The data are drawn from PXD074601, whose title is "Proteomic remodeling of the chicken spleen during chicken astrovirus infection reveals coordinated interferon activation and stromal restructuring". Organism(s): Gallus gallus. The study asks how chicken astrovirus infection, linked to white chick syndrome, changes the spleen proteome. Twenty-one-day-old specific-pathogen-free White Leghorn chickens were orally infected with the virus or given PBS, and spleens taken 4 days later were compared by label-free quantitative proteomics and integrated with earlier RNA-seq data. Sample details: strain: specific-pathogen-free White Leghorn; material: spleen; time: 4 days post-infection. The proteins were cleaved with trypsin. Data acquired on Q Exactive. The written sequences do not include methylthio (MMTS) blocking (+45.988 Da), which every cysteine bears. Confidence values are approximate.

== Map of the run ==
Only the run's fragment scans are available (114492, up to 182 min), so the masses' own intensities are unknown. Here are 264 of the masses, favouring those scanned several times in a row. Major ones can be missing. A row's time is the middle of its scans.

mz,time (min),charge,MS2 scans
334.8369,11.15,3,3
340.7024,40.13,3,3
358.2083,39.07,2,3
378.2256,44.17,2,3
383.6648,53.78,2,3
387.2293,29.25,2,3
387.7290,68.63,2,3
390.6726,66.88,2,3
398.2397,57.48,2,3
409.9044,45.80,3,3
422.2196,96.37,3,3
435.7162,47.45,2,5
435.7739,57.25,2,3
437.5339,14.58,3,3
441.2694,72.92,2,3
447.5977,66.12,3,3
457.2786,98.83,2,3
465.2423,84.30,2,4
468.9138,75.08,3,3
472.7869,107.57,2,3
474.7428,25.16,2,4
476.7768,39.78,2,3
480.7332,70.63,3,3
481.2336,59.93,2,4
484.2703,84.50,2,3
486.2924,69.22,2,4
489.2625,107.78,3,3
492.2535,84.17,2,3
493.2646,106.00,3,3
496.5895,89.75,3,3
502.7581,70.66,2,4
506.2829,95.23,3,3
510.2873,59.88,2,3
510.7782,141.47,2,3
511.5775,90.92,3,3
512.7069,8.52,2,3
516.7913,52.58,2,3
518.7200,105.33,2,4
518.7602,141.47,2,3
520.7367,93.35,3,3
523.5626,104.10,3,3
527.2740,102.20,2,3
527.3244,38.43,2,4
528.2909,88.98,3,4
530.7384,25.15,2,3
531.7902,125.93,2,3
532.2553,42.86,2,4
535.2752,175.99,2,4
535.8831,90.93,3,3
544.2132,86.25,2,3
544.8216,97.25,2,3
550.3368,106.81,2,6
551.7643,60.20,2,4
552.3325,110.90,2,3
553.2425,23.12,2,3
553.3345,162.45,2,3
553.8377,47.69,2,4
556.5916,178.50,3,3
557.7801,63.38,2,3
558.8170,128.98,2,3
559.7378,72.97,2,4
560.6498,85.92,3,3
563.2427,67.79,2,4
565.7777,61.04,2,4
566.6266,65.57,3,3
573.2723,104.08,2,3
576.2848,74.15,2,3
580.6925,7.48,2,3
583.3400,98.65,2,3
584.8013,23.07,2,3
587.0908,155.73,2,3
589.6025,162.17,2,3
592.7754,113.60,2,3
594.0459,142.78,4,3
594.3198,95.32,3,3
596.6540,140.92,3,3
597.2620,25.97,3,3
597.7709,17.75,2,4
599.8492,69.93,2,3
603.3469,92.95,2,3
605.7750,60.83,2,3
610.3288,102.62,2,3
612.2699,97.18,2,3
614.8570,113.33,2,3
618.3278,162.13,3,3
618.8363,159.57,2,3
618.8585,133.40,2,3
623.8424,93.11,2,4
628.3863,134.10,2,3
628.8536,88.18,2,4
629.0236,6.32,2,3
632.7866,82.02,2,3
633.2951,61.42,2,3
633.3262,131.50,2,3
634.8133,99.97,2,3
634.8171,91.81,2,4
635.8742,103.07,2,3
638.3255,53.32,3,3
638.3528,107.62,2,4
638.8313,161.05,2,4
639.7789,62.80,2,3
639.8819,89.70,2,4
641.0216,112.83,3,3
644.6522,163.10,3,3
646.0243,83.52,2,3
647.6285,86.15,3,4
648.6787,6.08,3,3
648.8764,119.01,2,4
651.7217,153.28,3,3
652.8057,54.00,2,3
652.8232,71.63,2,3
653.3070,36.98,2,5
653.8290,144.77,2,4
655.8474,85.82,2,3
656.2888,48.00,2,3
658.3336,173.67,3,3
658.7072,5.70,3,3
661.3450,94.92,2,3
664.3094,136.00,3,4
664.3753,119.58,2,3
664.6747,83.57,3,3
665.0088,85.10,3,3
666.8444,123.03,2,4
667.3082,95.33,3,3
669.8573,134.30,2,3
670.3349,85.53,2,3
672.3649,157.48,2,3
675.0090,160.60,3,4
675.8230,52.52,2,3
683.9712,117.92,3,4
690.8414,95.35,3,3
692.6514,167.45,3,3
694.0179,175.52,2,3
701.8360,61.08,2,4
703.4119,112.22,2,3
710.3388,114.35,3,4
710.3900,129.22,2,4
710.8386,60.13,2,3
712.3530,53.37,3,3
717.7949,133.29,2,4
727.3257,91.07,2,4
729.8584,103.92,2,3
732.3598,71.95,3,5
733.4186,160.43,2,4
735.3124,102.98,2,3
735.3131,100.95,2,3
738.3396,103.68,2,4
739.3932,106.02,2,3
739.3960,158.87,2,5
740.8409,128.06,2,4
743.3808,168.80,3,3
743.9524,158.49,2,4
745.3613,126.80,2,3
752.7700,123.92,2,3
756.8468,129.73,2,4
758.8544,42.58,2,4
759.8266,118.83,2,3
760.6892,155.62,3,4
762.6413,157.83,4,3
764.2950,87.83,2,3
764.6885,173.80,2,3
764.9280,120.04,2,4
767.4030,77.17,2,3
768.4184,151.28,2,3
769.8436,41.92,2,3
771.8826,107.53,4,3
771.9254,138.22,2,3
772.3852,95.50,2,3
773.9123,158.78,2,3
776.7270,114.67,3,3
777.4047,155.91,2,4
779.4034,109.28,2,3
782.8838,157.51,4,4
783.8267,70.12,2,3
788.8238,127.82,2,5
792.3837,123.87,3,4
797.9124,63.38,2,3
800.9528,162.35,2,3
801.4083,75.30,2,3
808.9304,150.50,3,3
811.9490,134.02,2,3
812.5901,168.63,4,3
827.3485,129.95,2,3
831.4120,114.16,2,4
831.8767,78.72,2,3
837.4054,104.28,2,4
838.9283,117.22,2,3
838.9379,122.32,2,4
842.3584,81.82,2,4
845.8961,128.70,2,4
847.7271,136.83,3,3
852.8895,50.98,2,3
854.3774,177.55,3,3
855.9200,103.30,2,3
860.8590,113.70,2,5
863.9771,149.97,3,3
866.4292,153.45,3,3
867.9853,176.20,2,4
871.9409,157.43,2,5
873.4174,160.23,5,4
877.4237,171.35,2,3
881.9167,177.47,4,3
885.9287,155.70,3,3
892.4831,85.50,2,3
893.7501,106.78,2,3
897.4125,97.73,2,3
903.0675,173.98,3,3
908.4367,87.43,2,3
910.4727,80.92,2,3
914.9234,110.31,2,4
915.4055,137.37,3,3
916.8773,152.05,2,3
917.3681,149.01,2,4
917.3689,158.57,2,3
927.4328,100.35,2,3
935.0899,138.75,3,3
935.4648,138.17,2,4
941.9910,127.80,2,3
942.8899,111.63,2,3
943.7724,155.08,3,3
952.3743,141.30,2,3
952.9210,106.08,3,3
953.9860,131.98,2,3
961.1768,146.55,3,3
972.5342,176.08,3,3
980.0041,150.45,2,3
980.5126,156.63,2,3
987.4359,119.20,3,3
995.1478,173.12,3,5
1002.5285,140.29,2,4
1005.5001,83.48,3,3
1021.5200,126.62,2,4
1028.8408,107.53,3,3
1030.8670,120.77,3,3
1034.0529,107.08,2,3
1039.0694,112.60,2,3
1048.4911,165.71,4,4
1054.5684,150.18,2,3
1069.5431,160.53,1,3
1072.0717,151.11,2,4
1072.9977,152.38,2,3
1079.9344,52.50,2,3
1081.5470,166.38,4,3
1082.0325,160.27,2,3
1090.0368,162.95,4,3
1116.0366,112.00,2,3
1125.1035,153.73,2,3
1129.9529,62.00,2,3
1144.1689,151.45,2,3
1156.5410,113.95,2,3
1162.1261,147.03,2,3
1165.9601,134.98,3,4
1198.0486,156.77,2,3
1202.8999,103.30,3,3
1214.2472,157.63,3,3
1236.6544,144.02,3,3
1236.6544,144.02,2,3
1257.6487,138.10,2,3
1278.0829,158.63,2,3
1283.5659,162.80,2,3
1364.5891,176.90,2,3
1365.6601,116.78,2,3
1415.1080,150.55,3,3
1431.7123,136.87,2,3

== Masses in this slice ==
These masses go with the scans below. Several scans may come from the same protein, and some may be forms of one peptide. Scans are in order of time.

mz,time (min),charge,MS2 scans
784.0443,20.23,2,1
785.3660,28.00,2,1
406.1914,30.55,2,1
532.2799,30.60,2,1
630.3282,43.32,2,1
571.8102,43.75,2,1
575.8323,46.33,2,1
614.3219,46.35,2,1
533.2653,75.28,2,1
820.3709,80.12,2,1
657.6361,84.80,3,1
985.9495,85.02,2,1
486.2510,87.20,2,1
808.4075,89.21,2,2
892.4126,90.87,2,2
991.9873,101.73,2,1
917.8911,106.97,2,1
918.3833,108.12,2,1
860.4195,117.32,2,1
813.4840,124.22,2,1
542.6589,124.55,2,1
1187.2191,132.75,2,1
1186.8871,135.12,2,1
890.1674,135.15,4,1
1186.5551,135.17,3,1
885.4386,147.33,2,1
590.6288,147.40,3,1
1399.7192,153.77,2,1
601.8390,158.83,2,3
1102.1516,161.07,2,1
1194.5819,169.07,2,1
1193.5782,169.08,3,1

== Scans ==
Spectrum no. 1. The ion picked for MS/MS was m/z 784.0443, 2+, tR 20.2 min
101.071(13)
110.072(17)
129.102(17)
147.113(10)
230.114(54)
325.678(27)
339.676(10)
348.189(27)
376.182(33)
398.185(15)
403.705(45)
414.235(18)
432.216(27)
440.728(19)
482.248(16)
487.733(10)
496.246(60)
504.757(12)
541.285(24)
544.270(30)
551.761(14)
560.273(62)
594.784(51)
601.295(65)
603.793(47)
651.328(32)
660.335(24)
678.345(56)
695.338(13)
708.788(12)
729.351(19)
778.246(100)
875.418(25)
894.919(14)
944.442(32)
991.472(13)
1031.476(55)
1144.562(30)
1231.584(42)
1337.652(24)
Call: no reliable match

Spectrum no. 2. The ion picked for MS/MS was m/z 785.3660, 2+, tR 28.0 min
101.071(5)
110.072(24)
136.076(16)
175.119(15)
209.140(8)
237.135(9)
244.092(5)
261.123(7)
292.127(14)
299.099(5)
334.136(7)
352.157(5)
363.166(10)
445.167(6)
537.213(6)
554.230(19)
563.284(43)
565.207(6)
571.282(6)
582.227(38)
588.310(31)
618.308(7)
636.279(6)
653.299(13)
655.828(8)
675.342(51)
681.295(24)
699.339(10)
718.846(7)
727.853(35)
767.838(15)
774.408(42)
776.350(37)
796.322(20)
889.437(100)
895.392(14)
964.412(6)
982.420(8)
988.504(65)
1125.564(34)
Call: DGSGQHVDVSPTSQR
Reliability: very strong, 99%
Source protein: Aconitate hydratase, mitochondrial (ACO2, Q8AYI3)
Peaks accounted for: y8 889.437; y9 988.504; y6 675.342; y10(2+) 563.284; y7 774.408; b6 582.227; y14(2+) 727.853; y10 1125.564; y5 588.310; b7 681.295; Imm-H 110.072; b8 796.322; a6 554.230; y1 175.119; b9 895.392; a7 653.299; y13(2+) 699.339; int HV 237.135; b10 982.420; y12(2+) 655.828; int HV-28 209.140; y11-18(2+) 618.308; y14-18(2+) 718.846; b10-18 964.412; y5-17 571.282; b5 445.167; Imm-Q 101.071; b4-18 299.099

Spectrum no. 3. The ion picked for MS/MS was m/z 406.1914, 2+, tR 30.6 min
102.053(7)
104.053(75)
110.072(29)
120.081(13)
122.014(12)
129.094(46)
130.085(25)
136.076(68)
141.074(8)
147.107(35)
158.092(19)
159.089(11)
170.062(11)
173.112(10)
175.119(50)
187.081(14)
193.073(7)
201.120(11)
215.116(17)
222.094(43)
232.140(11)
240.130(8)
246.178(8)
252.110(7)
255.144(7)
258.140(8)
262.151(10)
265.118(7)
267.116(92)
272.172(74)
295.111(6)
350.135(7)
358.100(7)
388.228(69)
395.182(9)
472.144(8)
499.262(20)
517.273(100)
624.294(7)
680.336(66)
Call: MYEGVGR
Reliability: strong, 90%
Source protein: Prefoldin subunit 1 (PFDN1, A0A8V0XUR1)
Peaks accounted for: y5 517.273; a2 267.116; Imm-M 104.053; y4 388.228; Imm-Y 136.076; y6 680.336; y1 175.119; y5-18 499.262; y1-17 158.092; y2-17 215.116; y2 232.140; Imm-E 102.053; int YEG 350.135; b2 295.111

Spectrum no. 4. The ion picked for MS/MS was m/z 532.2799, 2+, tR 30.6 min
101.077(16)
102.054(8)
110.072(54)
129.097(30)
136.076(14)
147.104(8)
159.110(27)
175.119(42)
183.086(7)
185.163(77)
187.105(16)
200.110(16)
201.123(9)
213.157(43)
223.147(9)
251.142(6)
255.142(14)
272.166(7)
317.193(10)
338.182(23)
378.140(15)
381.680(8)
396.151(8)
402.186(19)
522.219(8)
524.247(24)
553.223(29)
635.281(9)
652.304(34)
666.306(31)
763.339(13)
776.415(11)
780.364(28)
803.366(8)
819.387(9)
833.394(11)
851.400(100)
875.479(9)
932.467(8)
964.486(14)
Call: VLAQQGEYR
Reliability: very strong, 99%
Source protein: peptidylprolyl isomerase (FKBP8, A0A8V1A2D9)
Peaks accounted for: y7 851.400; a2 185.163; b2 213.157; y1 175.119; y5 652.304; y6 780.364; y4 524.247; y2 338.182; Imm-Y 136.076; y8 964.486; y6-17 763.339; y7-18 833.394; y5-17 635.281; y6-18(2+) 381.680; Imm-E 102.054
Probable co-eluting peptide: EEHLCTQR [z=2] - b3 396.151; y4 553.223; y5 666.306; y6 803.366

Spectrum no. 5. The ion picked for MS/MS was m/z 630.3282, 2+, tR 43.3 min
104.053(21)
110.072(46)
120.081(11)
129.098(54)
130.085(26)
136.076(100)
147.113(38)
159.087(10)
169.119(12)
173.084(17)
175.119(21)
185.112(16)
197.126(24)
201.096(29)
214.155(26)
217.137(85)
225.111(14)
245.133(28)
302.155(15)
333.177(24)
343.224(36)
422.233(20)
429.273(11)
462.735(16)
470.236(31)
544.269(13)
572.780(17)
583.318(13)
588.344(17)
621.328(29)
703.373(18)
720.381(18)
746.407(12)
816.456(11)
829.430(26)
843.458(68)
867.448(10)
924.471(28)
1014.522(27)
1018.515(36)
Call: MLGNPSASSAPVK selected as M+1
Reliability: very strong, 99%
Source protein: peptidylprolyl isomerase (FKBP8, A0A8V1A2D9)
Peaks accounted for: a2 217.137; y9 843.458; y1 147.113; b2 245.133; y11 1014.522; y1-17 130.085; Imm-M 104.053; y9(2+) 422.233; b3 302.155; y8 746.407

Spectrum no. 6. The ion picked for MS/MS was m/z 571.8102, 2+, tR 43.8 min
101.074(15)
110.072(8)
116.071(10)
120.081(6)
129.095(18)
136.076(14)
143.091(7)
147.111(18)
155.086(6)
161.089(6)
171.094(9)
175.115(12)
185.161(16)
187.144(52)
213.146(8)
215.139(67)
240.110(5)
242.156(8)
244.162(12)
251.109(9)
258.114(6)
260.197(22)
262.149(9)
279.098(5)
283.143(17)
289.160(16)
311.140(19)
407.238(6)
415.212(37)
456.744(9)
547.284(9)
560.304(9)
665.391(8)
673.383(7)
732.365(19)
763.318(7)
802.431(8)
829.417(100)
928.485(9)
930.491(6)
Call: TLVPGQGVESR
Reliability: very strong, 99%
Source protein: peptidylprolyl isomerase (FKBP8, A0A8V1A2D9)
Peaks accounted for: y8 829.417; b2 215.139; a2 187.144; y8(2+) 415.212; y7 732.365; y9 928.485; y2 262.149; y5 547.284

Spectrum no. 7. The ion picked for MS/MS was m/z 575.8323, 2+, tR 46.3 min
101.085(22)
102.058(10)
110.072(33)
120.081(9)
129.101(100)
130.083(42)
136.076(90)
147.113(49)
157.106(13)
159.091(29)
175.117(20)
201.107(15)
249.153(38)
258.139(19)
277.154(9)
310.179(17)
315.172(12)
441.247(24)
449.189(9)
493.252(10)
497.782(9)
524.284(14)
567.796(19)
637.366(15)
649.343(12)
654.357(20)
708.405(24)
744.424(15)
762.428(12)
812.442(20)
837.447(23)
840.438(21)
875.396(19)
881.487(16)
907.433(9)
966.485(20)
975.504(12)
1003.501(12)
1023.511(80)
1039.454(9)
Call: GVIHNQLLEK
Reliability: very strong, 99%
Source protein: Prefoldin subunit 1 (PFDN1, A0A8V0XUR1)
Peaks accounted for: a2 129.101; y1 147.113; Imm-H 110.072; y7(2+) 441.247; y7 881.487; y6 744.424; b7 762.428; b6 649.343; int IHNQ 493.252
Probable co-eluting peptide: KGEEALFTTR [z=2] - y4 524.284; y5 637.366; y6 708.405; y7 837.447; y8 966.485; y9 1023.511

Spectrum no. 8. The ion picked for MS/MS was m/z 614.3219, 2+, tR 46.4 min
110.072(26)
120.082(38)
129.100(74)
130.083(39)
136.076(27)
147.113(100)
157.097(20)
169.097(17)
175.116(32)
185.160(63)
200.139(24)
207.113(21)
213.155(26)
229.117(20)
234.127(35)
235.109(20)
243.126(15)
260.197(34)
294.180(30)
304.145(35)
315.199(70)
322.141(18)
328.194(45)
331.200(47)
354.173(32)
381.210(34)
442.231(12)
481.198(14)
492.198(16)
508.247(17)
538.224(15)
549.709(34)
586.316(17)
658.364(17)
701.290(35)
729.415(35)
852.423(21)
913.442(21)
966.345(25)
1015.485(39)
Call: IVYGHLDDPAK
Reliability: strong, 90%
Source protein: Aconitate hydratase, mitochondrial (ACO2, Q8AYI3)
Peaks accounted for: y1 147.113; y9 1015.485; Imm-Y 136.076; Imm-H 110.072; y2-18 200.139; y8 852.423; b8 913.442; y9(2+) 508.247

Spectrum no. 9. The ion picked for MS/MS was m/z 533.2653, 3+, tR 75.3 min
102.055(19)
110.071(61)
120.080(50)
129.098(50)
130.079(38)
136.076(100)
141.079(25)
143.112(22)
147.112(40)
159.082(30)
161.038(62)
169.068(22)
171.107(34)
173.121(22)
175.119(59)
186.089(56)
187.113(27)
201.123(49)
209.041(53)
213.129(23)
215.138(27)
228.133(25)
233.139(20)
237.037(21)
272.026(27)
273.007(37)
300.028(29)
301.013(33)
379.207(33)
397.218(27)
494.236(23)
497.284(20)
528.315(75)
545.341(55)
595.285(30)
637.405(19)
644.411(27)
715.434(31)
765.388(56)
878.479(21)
Call: SCNLVLEHQPGNIK
Reliability: strong, 90%
Source protein: peptidylprolyl isomerase (FKBP8, A0A8V1A2D9)
Peaks accounted for: y5 528.315; Imm-H 110.071; a2 209.041; y1 147.112; y7(2+) 397.218; b2 237.037; Imm-E 102.055

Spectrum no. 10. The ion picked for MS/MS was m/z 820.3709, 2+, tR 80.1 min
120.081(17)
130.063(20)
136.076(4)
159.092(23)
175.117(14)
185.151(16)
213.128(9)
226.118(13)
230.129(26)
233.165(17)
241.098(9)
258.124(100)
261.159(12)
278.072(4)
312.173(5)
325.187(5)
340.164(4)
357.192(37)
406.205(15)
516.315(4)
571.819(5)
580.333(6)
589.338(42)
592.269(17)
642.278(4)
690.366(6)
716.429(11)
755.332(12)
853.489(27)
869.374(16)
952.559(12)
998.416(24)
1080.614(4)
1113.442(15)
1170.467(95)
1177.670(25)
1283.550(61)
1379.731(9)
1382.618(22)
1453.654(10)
Call: WAVIGDENYGEGSSR
Reliability: very strong, 99%
Source protein: Aconitate hydratase, mitochondrial (ACO2, Q8AYI3)
Peaks accounted for: b2 258.124; y11 1170.467; y12 1283.550; b3 357.192; a2 230.129; y9 998.416; Imm-W 159.092; y13 1382.618; y6 592.269; y8 869.374; y4 406.205; y10 1113.442; y1 175.117; y7 755.332; y14 1453.654; Imm-Y 136.076; y12(2+) 642.278
Probable co-eluting peptide: FLSDPQVHTVLVER [z=2] - b2 261.159; y4 516.315; y6 716.429; y7 853.489; y8 952.559; y9 1080.614; y10 1177.670; y12 1379.731

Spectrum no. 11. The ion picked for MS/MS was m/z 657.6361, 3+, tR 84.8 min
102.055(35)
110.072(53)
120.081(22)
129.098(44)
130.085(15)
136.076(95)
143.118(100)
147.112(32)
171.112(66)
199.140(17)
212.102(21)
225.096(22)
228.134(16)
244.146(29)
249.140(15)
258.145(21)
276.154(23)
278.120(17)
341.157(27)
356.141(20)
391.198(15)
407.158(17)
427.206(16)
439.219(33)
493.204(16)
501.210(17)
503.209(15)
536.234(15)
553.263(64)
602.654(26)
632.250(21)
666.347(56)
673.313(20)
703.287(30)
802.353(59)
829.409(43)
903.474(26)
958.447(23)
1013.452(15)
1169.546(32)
Call: VAMSHFEPNEYINYEK
Reliability: very strong, 99%
Source protein: Aconitate hydratase, mitochondrial (ACO2, Q8AYI3)
Peaks accounted for: a2 143.118; Imm-Y 136.076; b2 171.112; y4 553.263; b7 802.353; y5 666.347; Imm-H 110.072; y6 829.409; Imm-E 102.055; y3 439.219; y9 1169.546; y1 147.112; y7 958.447; y2 276.154; Imm-F 120.081; int SH 225.096; int PN 212.102; y2-18 258.145; b6 673.313; int MSH 356.141; int SHFE 501.210; int NEY 407.158; int IN 228.134; y1-17 130.085; int YIN 391.198; int MSHF 503.209; y4-17 536.234; b9 1013.452

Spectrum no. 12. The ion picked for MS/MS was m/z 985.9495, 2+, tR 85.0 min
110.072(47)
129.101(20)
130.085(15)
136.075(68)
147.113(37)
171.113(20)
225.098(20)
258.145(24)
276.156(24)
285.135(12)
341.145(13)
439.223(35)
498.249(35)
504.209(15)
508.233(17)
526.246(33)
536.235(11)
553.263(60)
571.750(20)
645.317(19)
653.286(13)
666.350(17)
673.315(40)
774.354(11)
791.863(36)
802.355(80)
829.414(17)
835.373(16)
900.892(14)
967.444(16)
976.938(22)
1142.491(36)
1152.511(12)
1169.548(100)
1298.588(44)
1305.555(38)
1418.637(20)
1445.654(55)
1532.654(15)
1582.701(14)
The same neutral mass as scan 11, in a different charge state and at about the same time. The peaks in common include scan 11's b7, y1, y2, y3, y4, y5, y6 and y9.
Call: VAMSHFEPNEYINYEK
Reliability: very strong, 99%
Source protein: Aconitate hydratase, mitochondrial (ACO2, Q8AYI3)
Peaks accounted for: y9 1169.548; b7 802.355; Imm-Y 136.075; y4 553.263; y11 1445.654; Imm-H 110.072; y10 1298.588; b6 673.315; b11 1305.555; y1 147.113; b10 1142.491; y12(2+) 791.863; y3 439.223; a5 498.249; b5 526.246; y2-18 258.145; y2 276.156; precursor-18(2+) 976.938; int SH 225.098; y1-18 129.101; b12 1418.637; b10(2+) 571.750; b2 171.113; a6 645.317; y5 666.350; b5-18 508.233; y6 829.414; y13(2+) 835.373; int PNEY 504.209; y1-17 130.085; y12 1582.701; y14(2+) 900.892; int EPN 341.145; b11(2+) 653.286; int HF 285.135; y9-17 1152.511; y4-17 536.235

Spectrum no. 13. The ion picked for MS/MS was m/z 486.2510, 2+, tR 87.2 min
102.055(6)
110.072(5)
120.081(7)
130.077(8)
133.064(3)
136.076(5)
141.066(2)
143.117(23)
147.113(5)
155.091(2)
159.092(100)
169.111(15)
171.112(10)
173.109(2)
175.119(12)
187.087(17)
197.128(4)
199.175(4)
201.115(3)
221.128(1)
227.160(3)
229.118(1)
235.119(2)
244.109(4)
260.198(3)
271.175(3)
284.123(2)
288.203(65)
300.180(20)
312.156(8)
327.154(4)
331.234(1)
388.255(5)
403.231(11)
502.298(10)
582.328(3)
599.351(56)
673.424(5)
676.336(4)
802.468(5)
Call: EGWPVDIR
Reliability: very strong, 99%
Source protein: Aconitate hydratase, mitochondrial (ACO2, Q8AYI3)
Peaks accounted for: Imm-W 159.092; y2 288.203; y5 599.351; y5(2+) 300.180; y1 175.119; y3 403.231; y4 502.298; int PVD 312.156; a1 102.055; int PV 197.128; int GW 244.109; y5-17 582.328; y2-17 271.175; int DI 229.118

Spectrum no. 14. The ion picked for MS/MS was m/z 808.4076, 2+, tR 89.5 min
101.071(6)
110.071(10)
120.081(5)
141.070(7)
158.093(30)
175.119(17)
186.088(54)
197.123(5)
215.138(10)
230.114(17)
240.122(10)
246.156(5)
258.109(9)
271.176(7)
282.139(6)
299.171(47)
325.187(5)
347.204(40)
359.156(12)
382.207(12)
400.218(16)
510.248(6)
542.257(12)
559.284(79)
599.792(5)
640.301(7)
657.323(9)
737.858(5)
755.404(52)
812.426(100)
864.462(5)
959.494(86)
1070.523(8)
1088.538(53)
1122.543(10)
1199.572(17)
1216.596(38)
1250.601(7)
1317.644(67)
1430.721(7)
Call: NALTQEFGPVPDTAR
Reliability: very strong, 99%
Source protein: Aconitate hydratase, mitochondrial (ACO2, Q8AYI3)
Peaks accounted for: y8 812.426; y9 959.494; y5 559.284; y12 1317.644; b2 186.088; y10 1088.538; y7 755.404; b3 299.171; y3 347.204; y11 1216.596; a2 158.093; y1 175.119; int TQ 230.114; y11-17 1199.572; b4 400.218; int TQE 359.156; b4-18 382.207; y5-17 542.257; int LT 215.138; b6 657.323; int QE 258.109; y10-18 1070.523; y13 1430.721; a3 271.176; Imm-Q 101.071; y11-18(2+) 599.792; y2 246.156; Imm-F 120.081

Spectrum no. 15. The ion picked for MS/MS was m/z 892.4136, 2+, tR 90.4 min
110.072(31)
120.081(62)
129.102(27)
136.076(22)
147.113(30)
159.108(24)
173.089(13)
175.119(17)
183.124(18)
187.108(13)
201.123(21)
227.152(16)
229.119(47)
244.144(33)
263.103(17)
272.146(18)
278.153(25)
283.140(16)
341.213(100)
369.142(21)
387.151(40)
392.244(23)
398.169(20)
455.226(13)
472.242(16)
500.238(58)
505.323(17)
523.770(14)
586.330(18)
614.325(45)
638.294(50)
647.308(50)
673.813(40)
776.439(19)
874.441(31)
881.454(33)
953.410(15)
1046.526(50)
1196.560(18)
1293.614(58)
Call: LDFDPGQDTYQYPPK
Reliability: strong, 90%
Source protein: Aconitate hydratase, mitochondrial (ACO2, Q8AYI3)
Peaks accounted for: Imm-F 120.081; y11 1293.614; y11(2+) 647.308; b2 229.119; y1 147.113; y1-18 129.102; Imm-Y 136.076; a2 201.123; int DPGQ 398.169; y10 1196.560; int PGQ 283.140

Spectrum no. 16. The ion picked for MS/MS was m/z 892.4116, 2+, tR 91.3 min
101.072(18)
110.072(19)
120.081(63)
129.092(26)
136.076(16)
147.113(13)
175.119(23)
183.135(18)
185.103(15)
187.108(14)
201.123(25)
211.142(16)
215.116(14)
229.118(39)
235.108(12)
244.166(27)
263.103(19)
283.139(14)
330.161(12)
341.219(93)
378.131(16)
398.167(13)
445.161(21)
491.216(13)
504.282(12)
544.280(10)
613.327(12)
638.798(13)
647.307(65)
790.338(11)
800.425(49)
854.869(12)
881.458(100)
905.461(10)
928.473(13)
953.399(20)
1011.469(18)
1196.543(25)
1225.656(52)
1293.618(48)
Same precursor as scan 15. Shared peaks include that scan's b2, y1, y10, y11 and y11(2+).
Call: LDFDPGQDTYQYPPK
Reliability: very strong, 99%
Source protein: Aconitate hydratase, mitochondrial (ACO2, Q8AYI3)
Peaks accounted for: y3 341.219; y11(2+) 647.307; Imm-F 120.081; y11 1293.618; b2 229.118; y2 244.166; a2 201.123; y10 1196.543; int DF 263.103; y8 1011.469; Imm-Q 101.072; Imm-Y 136.076; int DFD 378.131; int PGQ 283.139; b4 491.216; y1 147.113; y11-17(2+) 638.798; int DPGQ 398.167; y4 504.282; int DF-28 235.108

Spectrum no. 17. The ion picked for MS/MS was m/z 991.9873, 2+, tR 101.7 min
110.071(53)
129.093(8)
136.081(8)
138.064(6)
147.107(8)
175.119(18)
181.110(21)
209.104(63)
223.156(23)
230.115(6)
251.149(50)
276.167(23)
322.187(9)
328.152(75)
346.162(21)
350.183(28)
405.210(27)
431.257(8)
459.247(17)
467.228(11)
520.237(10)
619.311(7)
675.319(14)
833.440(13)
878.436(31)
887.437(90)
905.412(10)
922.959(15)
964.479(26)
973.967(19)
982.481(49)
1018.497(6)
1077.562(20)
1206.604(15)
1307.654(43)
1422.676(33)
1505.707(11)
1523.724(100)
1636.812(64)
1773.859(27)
Call: HAHLTDTEIMTLVDETR selected as M+1
Reliability: very strong, 99%
Source protein: Prefoldin subunit 1 (PFDN1, A0A8V0XUR1)
Peaks accounted for: y13 1523.724; y15(2+) 887.437; b3-18 328.152; y14 1636.812; b2 209.104; Imm-H 110.071; int HL 251.149; precursor-18(2+) 982.481; y11 1307.654; y12 1422.676; y15-18(2+) 878.436; y15 1773.859; y3 405.210; y8 964.479; y2 276.167; int HL-28 223.156; a2 181.110; b3 346.162; y9 1077.562; y1 175.119; b4 459.247; y10 1206.604; y16(2+) 922.959; b6 675.319; y7 833.440; y13-18 1505.707; int HLTD 467.228; b8 905.412; y4 520.237; int AHL 322.187; y5 619.311; b9 1018.497

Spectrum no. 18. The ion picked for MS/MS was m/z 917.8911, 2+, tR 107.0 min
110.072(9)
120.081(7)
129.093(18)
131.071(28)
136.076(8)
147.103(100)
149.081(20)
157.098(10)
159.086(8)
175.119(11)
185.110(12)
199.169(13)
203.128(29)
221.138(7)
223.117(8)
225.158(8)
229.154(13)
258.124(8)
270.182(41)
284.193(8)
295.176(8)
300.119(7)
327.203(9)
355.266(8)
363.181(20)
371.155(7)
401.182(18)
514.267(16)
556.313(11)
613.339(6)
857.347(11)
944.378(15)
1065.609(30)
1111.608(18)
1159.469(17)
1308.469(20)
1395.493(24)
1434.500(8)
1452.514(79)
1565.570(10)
Call: VGLIGSCTNSSYEDMGR
Reliability: very strong, 99%
Source protein: Aconitate hydratase, mitochondrial (ACO2, Q8AYI3)
Peaks accounted for: y13 1452.514; b3 270.182; y12 1395.493; y3 363.181; y11 1308.469; y10 1159.469; y8 944.378; y1 175.119; y7 857.347; b2 157.098; Imm-Y 136.076; y13-18 1434.500

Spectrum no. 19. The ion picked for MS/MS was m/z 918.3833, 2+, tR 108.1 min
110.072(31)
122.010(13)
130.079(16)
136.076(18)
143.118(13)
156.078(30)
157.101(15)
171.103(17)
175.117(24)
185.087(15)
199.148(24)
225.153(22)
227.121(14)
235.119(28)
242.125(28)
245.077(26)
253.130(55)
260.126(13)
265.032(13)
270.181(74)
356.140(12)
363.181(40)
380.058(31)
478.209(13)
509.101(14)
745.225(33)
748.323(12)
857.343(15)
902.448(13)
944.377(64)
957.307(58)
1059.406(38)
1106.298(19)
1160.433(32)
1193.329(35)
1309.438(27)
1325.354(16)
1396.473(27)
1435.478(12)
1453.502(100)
Compared with scan 18, this peptide measures about 0.98 Da heavier. The peaks in common include scan 18's b3, y1, y3, y7 and y8. Moved by the same mass: scan 18's y10 to 1160.433, y11 to 1309.438, y12 to 1396.473, y13 to 1453.502.
Call: VGLIGSCTN[Deamidated]SSYEDMGR
Reliability: very strong, 99%
Source protein: Aconitate hydratase, mitochondrial (ACO2, Q8AYI3)
Peaks accounted for: y13 1453.502; b3 270.181; y8 944.377; y3 363.181; y9 1059.406; y10 1160.433; y11 1309.438; y12 1396.473; int ED 245.077; y1 175.117; Imm-Y 136.076; y7 857.343; y4 478.209; y13-18 1435.478

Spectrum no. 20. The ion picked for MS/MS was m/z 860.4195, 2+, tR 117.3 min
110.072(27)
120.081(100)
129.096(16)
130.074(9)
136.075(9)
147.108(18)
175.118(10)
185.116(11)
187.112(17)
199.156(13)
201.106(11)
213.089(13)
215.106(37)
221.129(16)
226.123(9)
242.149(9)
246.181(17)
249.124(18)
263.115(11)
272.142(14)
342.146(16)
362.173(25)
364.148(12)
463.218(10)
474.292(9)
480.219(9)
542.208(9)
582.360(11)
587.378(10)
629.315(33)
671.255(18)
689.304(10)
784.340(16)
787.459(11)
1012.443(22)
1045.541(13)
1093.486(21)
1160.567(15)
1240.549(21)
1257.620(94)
Call: VDFTPDEEAELLDVK
Reliability: very strong, 99%
Source protein: peptidylprolyl isomerase (FKBP8, A0A8V1A2D9)
Peaks accounted for: Imm-F 120.081; y11 1257.620; b2 215.106; y11(2+) 629.315; b3 362.173; int FT 249.124; int PDEEAE 671.255; y2 246.181; int FT-28 221.129; y10 1160.567; y9 1045.541; int PD 213.089; int DFT 364.148; y7 787.459; b4 463.218; y5 587.378; y4 474.292; int PDEEA 542.208

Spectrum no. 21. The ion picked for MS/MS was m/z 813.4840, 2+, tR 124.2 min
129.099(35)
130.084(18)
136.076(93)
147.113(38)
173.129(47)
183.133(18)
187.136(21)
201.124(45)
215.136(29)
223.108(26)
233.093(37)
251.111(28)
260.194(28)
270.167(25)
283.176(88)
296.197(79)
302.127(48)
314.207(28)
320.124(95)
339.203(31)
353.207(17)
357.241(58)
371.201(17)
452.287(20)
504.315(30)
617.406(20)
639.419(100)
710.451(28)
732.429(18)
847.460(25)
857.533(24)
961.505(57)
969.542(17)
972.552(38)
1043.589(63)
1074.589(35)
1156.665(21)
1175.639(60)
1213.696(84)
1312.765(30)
Call: LSIVGLADFAPGKPLK
Reliability: very strong, 99%
Source protein: Aconitate hydratase, mitochondrial (ACO2, Q8AYI3)
Peaks accounted for: y6 639.419; int PGK 283.176; y12 1213.696; b3-18 296.197; y10 1043.589; a2 173.129; b2 201.124; y1 147.113; y9 972.552; y13 1312.765; y7 710.451; b3 314.207; y2 260.194; y8 857.533; y11 1156.665; b5-18 452.287; b10-18 969.542

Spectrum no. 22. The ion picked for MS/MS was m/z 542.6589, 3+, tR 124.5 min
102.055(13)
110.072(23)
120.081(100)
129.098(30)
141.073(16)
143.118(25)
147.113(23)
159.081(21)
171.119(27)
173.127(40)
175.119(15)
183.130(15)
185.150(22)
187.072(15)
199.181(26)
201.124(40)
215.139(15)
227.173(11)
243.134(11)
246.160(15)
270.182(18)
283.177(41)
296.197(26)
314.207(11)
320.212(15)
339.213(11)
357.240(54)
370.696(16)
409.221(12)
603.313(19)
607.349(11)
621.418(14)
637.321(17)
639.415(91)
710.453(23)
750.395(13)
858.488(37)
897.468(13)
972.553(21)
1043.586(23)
Same neutral mass as scan 21, in a different charge state and at about the same time. Recurring here: that scan's b2, b3, y1, y6, y7, y9 and y10.
Call: LSIVGLADFAPGKPLK
Reliability: very strong, 99%
Source protein: Aconitate hydratase, mitochondrial (ACO2, Q8AYI3)
Peaks accounted for: Imm-F 120.081; y6 639.415; int PGK 283.177; a2 173.127; b2 201.124; b3-18 296.197; y10 1043.586; y1 147.113; y7 710.453; y9 972.553; int IVG 270.182; y6(2+) 320.212; int AD 187.072; y12(2+) 607.349; b3 314.207

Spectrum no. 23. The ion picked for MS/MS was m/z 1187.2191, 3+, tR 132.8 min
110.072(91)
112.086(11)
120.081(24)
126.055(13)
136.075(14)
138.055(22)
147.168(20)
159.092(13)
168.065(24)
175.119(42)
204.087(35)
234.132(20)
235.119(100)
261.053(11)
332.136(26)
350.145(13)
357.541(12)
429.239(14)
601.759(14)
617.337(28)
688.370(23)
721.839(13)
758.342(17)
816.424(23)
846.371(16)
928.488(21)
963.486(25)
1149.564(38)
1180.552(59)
Call: HPN[Deamidated]GSQETIMLNHTFNESQIEWFQAGSALNR selected as M+2
Reliability: moderate, 80%
Source protein: Aconitate hydratase, mitochondrial (ACO2, Q8AYI3), if the peptide is right
Peaks accounted for: b2 235.119; Imm-H 110.072; precursor-18(3+) 1180.552; y1 175.119; y10 1149.564; b4(2+) 204.087; y6 617.337; b3-18 332.136; y9 963.486; Imm-F 120.081; y8 816.424; y7 688.370; b15-17(2+) 846.371; b3 350.145; b13-18(2+) 721.839; Imm-W 159.092; Imm-R-17 112.086

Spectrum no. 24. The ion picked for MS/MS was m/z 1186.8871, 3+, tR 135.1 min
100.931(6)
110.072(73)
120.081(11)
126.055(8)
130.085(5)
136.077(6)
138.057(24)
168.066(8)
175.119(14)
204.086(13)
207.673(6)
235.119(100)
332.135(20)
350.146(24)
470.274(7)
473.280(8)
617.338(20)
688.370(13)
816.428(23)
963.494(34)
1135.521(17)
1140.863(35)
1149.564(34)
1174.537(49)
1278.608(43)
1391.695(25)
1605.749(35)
Call: HPN[Deamidated]GSQETIMLNHTFNESQIEWFQAGSALNR selected as M+1
Reliability: moderate, 80%
Source protein: Aconitate hydratase, mitochondrial (ACO2, Q8AYI3), if the peptide is right
Peaks accounted for: b2 235.119; Imm-H 110.072; y11 1278.608; y30(3+) 1140.863; y9 963.494; y10 1149.564; y12 1391.695; b3 350.146; y8 816.428; y6 617.338; b3-18 332.135; y1 175.119; y7 688.370; b4(2+) 204.086; Imm-F 120.081; y4 473.280

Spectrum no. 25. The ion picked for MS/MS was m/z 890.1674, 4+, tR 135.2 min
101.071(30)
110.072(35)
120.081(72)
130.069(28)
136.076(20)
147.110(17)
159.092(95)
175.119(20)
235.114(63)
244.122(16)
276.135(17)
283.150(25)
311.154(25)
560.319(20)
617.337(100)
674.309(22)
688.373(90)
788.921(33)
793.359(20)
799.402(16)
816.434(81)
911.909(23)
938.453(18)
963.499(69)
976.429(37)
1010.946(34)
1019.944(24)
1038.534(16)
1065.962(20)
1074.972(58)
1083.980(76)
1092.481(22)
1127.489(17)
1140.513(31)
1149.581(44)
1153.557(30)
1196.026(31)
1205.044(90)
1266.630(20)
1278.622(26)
Call: HPN[Deamidated]GSQETIMLNHTFNESQIEWFQAGSALNR
Reliability: weak, 55%
Competing matches: HPNGSQETIMLN[Deamidated]HTFNESQIEWFQAGSALNR - very weak, 15%; HPNGSQETIMLNHTFN[Deamidated]ESQIEWFQAGSALNR - very weak, 5%
The site of the modification is ambiguous.
Source protein: Aconitate hydratase, mitochondrial (ACO2, Q8AYI3), if the peptide is right
Peaks accounted for, assuming the first: y6 617.337; Imm-W 159.092; y7 688.373; b21(2+) 1205.044; y8 816.434; b19(2+) 1083.980; Imm-F 120.081; y9 963.499; b19-18(2+) 1074.972; y10 1149.581; b17(2+) 976.429; Imm-H 110.072; b18-18(2+) 1010.946; b21-18(2+) 1196.026; b20(2+) 1140.513; Imm-Q 101.071; y11 1278.622; b18(2+) 1019.944; b16(2+) 911.909; y5 560.319; y1 175.119; int FQ 276.135; y8-17 799.402

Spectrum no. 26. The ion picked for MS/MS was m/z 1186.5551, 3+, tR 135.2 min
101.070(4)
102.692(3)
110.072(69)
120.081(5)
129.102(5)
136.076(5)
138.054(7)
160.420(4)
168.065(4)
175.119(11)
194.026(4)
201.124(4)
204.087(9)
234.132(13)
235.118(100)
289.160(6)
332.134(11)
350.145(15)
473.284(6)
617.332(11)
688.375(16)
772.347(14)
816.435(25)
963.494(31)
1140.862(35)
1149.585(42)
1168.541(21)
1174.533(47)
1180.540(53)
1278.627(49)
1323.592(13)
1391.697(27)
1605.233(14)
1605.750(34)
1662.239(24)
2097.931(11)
Call: HPN[Deamidated]GSQETIMLNHTFNESQIEWFQAGSALNR
Reliability: strong, 85%
Source protein: Aconitate hydratase, mitochondrial (ACO2, Q8AYI3)
Peaks accounted for: b2 235.118; Imm-H 110.072; precursor-18(3+) 1180.540; y11 1278.627; y10 1149.585; y30(3+) 1140.862; y9 963.494; y12 1391.697; y8 816.435; y7 688.375; b3 350.145; b14-18(2+) 772.347; b12 1323.592; y1 175.119; b3-18 332.134; y6 617.332; b4(2+) 204.087; y2 289.160; y4 473.284; Imm-F 120.081; Imm-Q 101.070

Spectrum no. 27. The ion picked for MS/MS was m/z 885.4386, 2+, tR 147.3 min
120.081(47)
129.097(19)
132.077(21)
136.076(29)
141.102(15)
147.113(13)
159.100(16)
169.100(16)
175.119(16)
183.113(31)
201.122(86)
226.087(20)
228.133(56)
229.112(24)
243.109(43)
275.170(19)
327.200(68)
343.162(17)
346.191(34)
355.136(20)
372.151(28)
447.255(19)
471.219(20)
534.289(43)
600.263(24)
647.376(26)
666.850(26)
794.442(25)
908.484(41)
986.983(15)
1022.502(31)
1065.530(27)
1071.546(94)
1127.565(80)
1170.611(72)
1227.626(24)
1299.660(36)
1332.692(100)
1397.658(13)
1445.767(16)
Call: DINQEVYNFLSTAGAK
Reliability: very strong, 99%
Source protein: Aconitate hydratase, mitochondrial (ACO2, Q8AYI3)
Peaks accounted for: y10 1071.546; a2 201.122; y11 1170.611; int IN 228.133; Imm-F 120.081; y6 534.289; int NQ 243.109; y9 908.484; y12 1299.660; Imm-Y 136.076; int NQE 372.151; y7 647.376; y8 794.442; b5 600.263; b4 471.219; y3 275.170; y5 447.255; b3 343.162; y1 147.113

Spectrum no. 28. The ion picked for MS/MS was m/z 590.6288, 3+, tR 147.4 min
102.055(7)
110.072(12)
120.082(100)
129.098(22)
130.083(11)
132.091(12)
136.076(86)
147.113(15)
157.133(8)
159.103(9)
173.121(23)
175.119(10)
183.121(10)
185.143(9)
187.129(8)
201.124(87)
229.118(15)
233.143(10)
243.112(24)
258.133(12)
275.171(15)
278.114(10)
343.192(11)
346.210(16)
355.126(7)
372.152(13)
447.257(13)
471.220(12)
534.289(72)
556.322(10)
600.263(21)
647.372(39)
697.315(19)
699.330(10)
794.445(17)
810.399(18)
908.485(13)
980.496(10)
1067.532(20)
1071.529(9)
The same neutral mass as scan 27, in a different charge state and at about the same time. Recurring here: that scan's b5, y1, y3, y5, y6, y7, y8 and y9.
Call: DINQEVYNFLSTAGAK
Reliability: very strong, 99%
Source protein: Aconitate hydratase, mitochondrial (ACO2, Q8AYI3)
Peaks accounted for: Imm-F 120.082; a2 201.124; Imm-Y 136.076; y6 534.289; y7 647.372; b5 600.263; y8 794.445; y4 346.210; y1 147.113; y3 275.171; b2 229.118; int NQE 372.152; y9 908.485; y5 447.257; b4 471.220; b6 699.330; int YN 278.114; Imm-E 102.055

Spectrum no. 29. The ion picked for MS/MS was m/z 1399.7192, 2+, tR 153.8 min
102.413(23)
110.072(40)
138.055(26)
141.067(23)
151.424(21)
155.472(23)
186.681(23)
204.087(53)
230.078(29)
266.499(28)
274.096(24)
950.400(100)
Call: NDANPETHAFVTSPEIVTALSIAGTLK selected as M+2
Reliability: weak, 40%
Competing matches: NDAN[Deamidated]PETHAFVTSPEIVTALSIAGTLK selected as M+1 - very weak, 10%
A deamidated peptide is hard to tell from a heavier isotope of the unmodified one.
Source protein: Aconitate hydratase, mitochondrial (ACO2, Q8AYI3), if the peptide is right
Peaks accounted for, assuming the first: b9 950.400; Imm-H 110.072; b2 230.078

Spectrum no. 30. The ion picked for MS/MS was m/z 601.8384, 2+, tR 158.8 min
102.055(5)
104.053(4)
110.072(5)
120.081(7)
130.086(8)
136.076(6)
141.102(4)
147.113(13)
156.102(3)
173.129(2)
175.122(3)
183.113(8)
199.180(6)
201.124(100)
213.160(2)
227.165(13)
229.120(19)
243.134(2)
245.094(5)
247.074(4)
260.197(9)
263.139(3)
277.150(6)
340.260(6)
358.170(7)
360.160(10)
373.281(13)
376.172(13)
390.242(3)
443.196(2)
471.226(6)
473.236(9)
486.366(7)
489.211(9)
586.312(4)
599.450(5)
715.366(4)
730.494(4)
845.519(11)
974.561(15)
Call: DLEDMLILIK
Reliability: very strong, 99%
Source protein: Aconitate hydratase, mitochondrial (ACO2, Q8AYI3)
Peaks accounted for: a2 201.124; b2 229.120; y8 974.561; y1 147.113; y3 373.281; y7 845.519; int DML 360.160; y2 260.197; y1-17 130.086; y4 486.366; int LIL 340.260; y5 599.450; Imm-E 102.055; y6 730.494; int DM 247.074; Imm-M 104.053; int LE 243.134

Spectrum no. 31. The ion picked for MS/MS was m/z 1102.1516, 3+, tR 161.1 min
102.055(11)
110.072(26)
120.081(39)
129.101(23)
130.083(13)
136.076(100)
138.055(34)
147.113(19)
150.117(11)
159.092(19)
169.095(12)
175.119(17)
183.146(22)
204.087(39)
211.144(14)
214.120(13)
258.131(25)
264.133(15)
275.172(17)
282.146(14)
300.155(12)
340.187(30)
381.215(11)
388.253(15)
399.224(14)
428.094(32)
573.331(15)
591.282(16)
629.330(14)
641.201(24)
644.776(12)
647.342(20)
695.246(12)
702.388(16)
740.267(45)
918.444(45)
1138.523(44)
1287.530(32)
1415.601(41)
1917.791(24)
Call: CDYVNVPTTVFTPLEYGACGYSEENAIQK selected as M+1
Reliability: strong, 90%
Source protein: Thioredoxin reductase 1, cytoplasmic (TXNRD1, A0A8V0Y695)
Peaks accounted for: Imm-Y 136.076; b6 740.267; y8 918.444; y10 1138.523; y13 1415.601; Imm-F 120.081; y11 1287.530; b3 428.094; int PLE 340.187; b5 641.201; y1-18 129.101; int PL-28 183.146; int PTTVFT 647.342; y1 147.113; y2 275.172; y6 702.388; y3 388.253; y5 573.331; int VPTT 399.224; int PL 211.144; int PTT 300.155; Imm-E 102.055

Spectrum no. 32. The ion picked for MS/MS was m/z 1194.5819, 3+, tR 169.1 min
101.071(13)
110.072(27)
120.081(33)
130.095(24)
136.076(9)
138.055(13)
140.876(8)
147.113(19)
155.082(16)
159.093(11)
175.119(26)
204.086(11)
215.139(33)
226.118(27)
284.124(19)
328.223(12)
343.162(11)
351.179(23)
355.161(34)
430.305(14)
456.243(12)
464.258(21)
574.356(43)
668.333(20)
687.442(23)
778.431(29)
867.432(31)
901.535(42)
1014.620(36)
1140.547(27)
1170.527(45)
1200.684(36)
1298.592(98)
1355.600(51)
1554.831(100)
Call: GPLREDAQSSEQGPGEAAEDPQEWLDVLGSGLLK selected as M+3
Reliability: strong, 90%
Source protein: peptidylprolyl isomerase (FKBP8, A0A8V1A2D9)
Peaks accounted for: y14 1554.831; b12 1298.592; b13 1355.600; b11 1170.527; y6 574.356; y9 901.535; y10 1014.620; y11 1200.684; int PQE 355.161; b8 867.432; int PQ 226.118; y7 687.442; b6 668.333; int PGE 284.124; y1 147.113; b2 155.082; y4 430.305; Imm-Q 101.071; Imm-W 159.093

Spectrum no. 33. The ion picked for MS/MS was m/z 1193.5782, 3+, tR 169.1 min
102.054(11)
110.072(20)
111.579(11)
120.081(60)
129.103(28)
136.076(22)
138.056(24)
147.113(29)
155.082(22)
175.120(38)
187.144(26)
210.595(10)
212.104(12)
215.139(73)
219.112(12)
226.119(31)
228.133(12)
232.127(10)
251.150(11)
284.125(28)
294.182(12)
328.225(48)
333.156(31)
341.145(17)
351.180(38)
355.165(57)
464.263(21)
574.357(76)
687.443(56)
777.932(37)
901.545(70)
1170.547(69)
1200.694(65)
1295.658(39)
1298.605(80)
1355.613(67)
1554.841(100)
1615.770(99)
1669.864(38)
Call: GPLREDAQSSEQGPGEAAEDPQEWLDVLGSGLLK
Reliability: strong, 90%
Source protein: peptidylprolyl isomerase (FKBP8, A0A8V1A2D9)
Peaks accounted for: y14 1554.841; b12 1298.605; y6 574.357; y9 901.545; b11 1170.547; b13 1355.613; y11 1200.694; y7 687.443; y15 1669.864; y14(2+) 777.932; int PQ 226.119; y1 147.113; y1-18 129.103; int PGE 284.125; y3(2+) 187.144; b2 155.082; int DPQ 341.145; int GPG 212.104; Imm-E 102.054

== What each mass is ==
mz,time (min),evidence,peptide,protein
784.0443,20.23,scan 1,unknown,-
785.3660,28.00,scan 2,DGSGQHVDVSPTSQR,ACO2
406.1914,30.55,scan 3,MYEGVGR,PFDN1
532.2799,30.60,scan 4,VLAQQGEYR,FKBP8
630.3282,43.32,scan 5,MLGNPSASSAPVK selected as M+1,FKBP8
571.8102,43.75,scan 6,TLVPGQGVESR,FKBP8
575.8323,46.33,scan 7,GVIHNQLLEK,PFDN1
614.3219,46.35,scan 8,IVYGHLDDPAK,ACO2
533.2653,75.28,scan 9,SCNLVLEHQPGNIK,FKBP8
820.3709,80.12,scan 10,WAVIGDENYGEGSSR,ACO2
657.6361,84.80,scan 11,VAMSHFEPNEYINYEK,ACO2
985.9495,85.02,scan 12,VAMSHFEPNEYINYEK,ACO2
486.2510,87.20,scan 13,EGWPVDIR,ACO2
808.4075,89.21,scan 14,NALTQEFGPVPDTAR,ACO2
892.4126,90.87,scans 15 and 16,LDFDPGQDTYQYPPK,ACO2
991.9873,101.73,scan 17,HAHLTDTEIMTLVDETR selected as M+1,PFDN1
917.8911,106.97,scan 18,VGLIGSCTNSSYEDMGR,ACO2
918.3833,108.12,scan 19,VGLIGSCTN[Deamidated]SSYEDMGR,ACO2
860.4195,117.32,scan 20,VDFTPDEEAELLDVK,FKBP8
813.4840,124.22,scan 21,LSIVGLADFAPGKPLK,ACO2
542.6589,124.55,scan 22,LSIVGLADFAPGKPLK,ACO2
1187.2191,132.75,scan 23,HPN[Deamidated]GSQETIMLNHTFNESQIEWFQAGSALNR selected as M+2 (uncertain),"ACO2, if the peptide is right"
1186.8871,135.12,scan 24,HPN[Deamidated]GSQETIMLNHTFNESQIEWFQAGSALNR selected as M+1 (uncertain),"ACO2, if the peptide is right"
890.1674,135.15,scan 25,HPN[Deamidated]GSQETIMLNHTFNESQIEWFQAGSALNR (uncertain),"ACO2, if the peptide is right"
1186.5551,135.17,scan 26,HPN[Deamidated]GSQETIMLNHTFNESQIEWFQAGSALNR,ACO2
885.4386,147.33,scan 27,DINQEVYNFLSTAGAK,ACO2
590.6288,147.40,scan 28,DINQEVYNFLSTAGAK,ACO2
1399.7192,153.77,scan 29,NDANPETHAFVTSPEIVTALSIAGTLK selected as M+2 (only a guess),"ACO2, if the peptide is right"
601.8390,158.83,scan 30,DLEDMLILIK,ACO2
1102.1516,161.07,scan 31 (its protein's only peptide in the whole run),CDYVNVPTTVFTPLEYGACGYSEENAIQK selected as M+1,TXNRD1 (rests on one peptide)
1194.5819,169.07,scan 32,GPLREDAQSSEQGPGEAAEDPQEWLDVLGSGLLK selected as M+3,FKBP8
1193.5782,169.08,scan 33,GPLREDAQSSEQGPGEAAEDPQEWLDVLGSGLLK,FKBP8

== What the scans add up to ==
- Scans 2, 8, 10, 11, 12, 13, 14, 15, 16, 18, 19, 21, 22, 26, 27, 28 and 30: 12 peptides of Aconitate hydratase, mitochondrial (ACO2, Q8AYI3). These scans cover residues 34-49, 71-81, 147-162, 373-397, 537-566, 580-589, 636-650, 659-673, 726-741 and 746-776 of its 785 residues. Scans 23, 24, 25 and 29 may belong here too.
- Scans 3, 7 and 17: 3 peptides of Prefoldin subunit 1 (PFDN1, A0A8V0XUR1). These scans cover residues 69-92 and 100-109 of its 190 residues.
- Scans 4, 5, 6, 9, 20, 32 and 33: 6 peptides of peptidylprolyl isomerase (FKBP8, A0A8V1A2D9). These scans cover residues 113-146, 149-159, 300-314, 337-350, 358-366 and 410-422 of its 457 residues.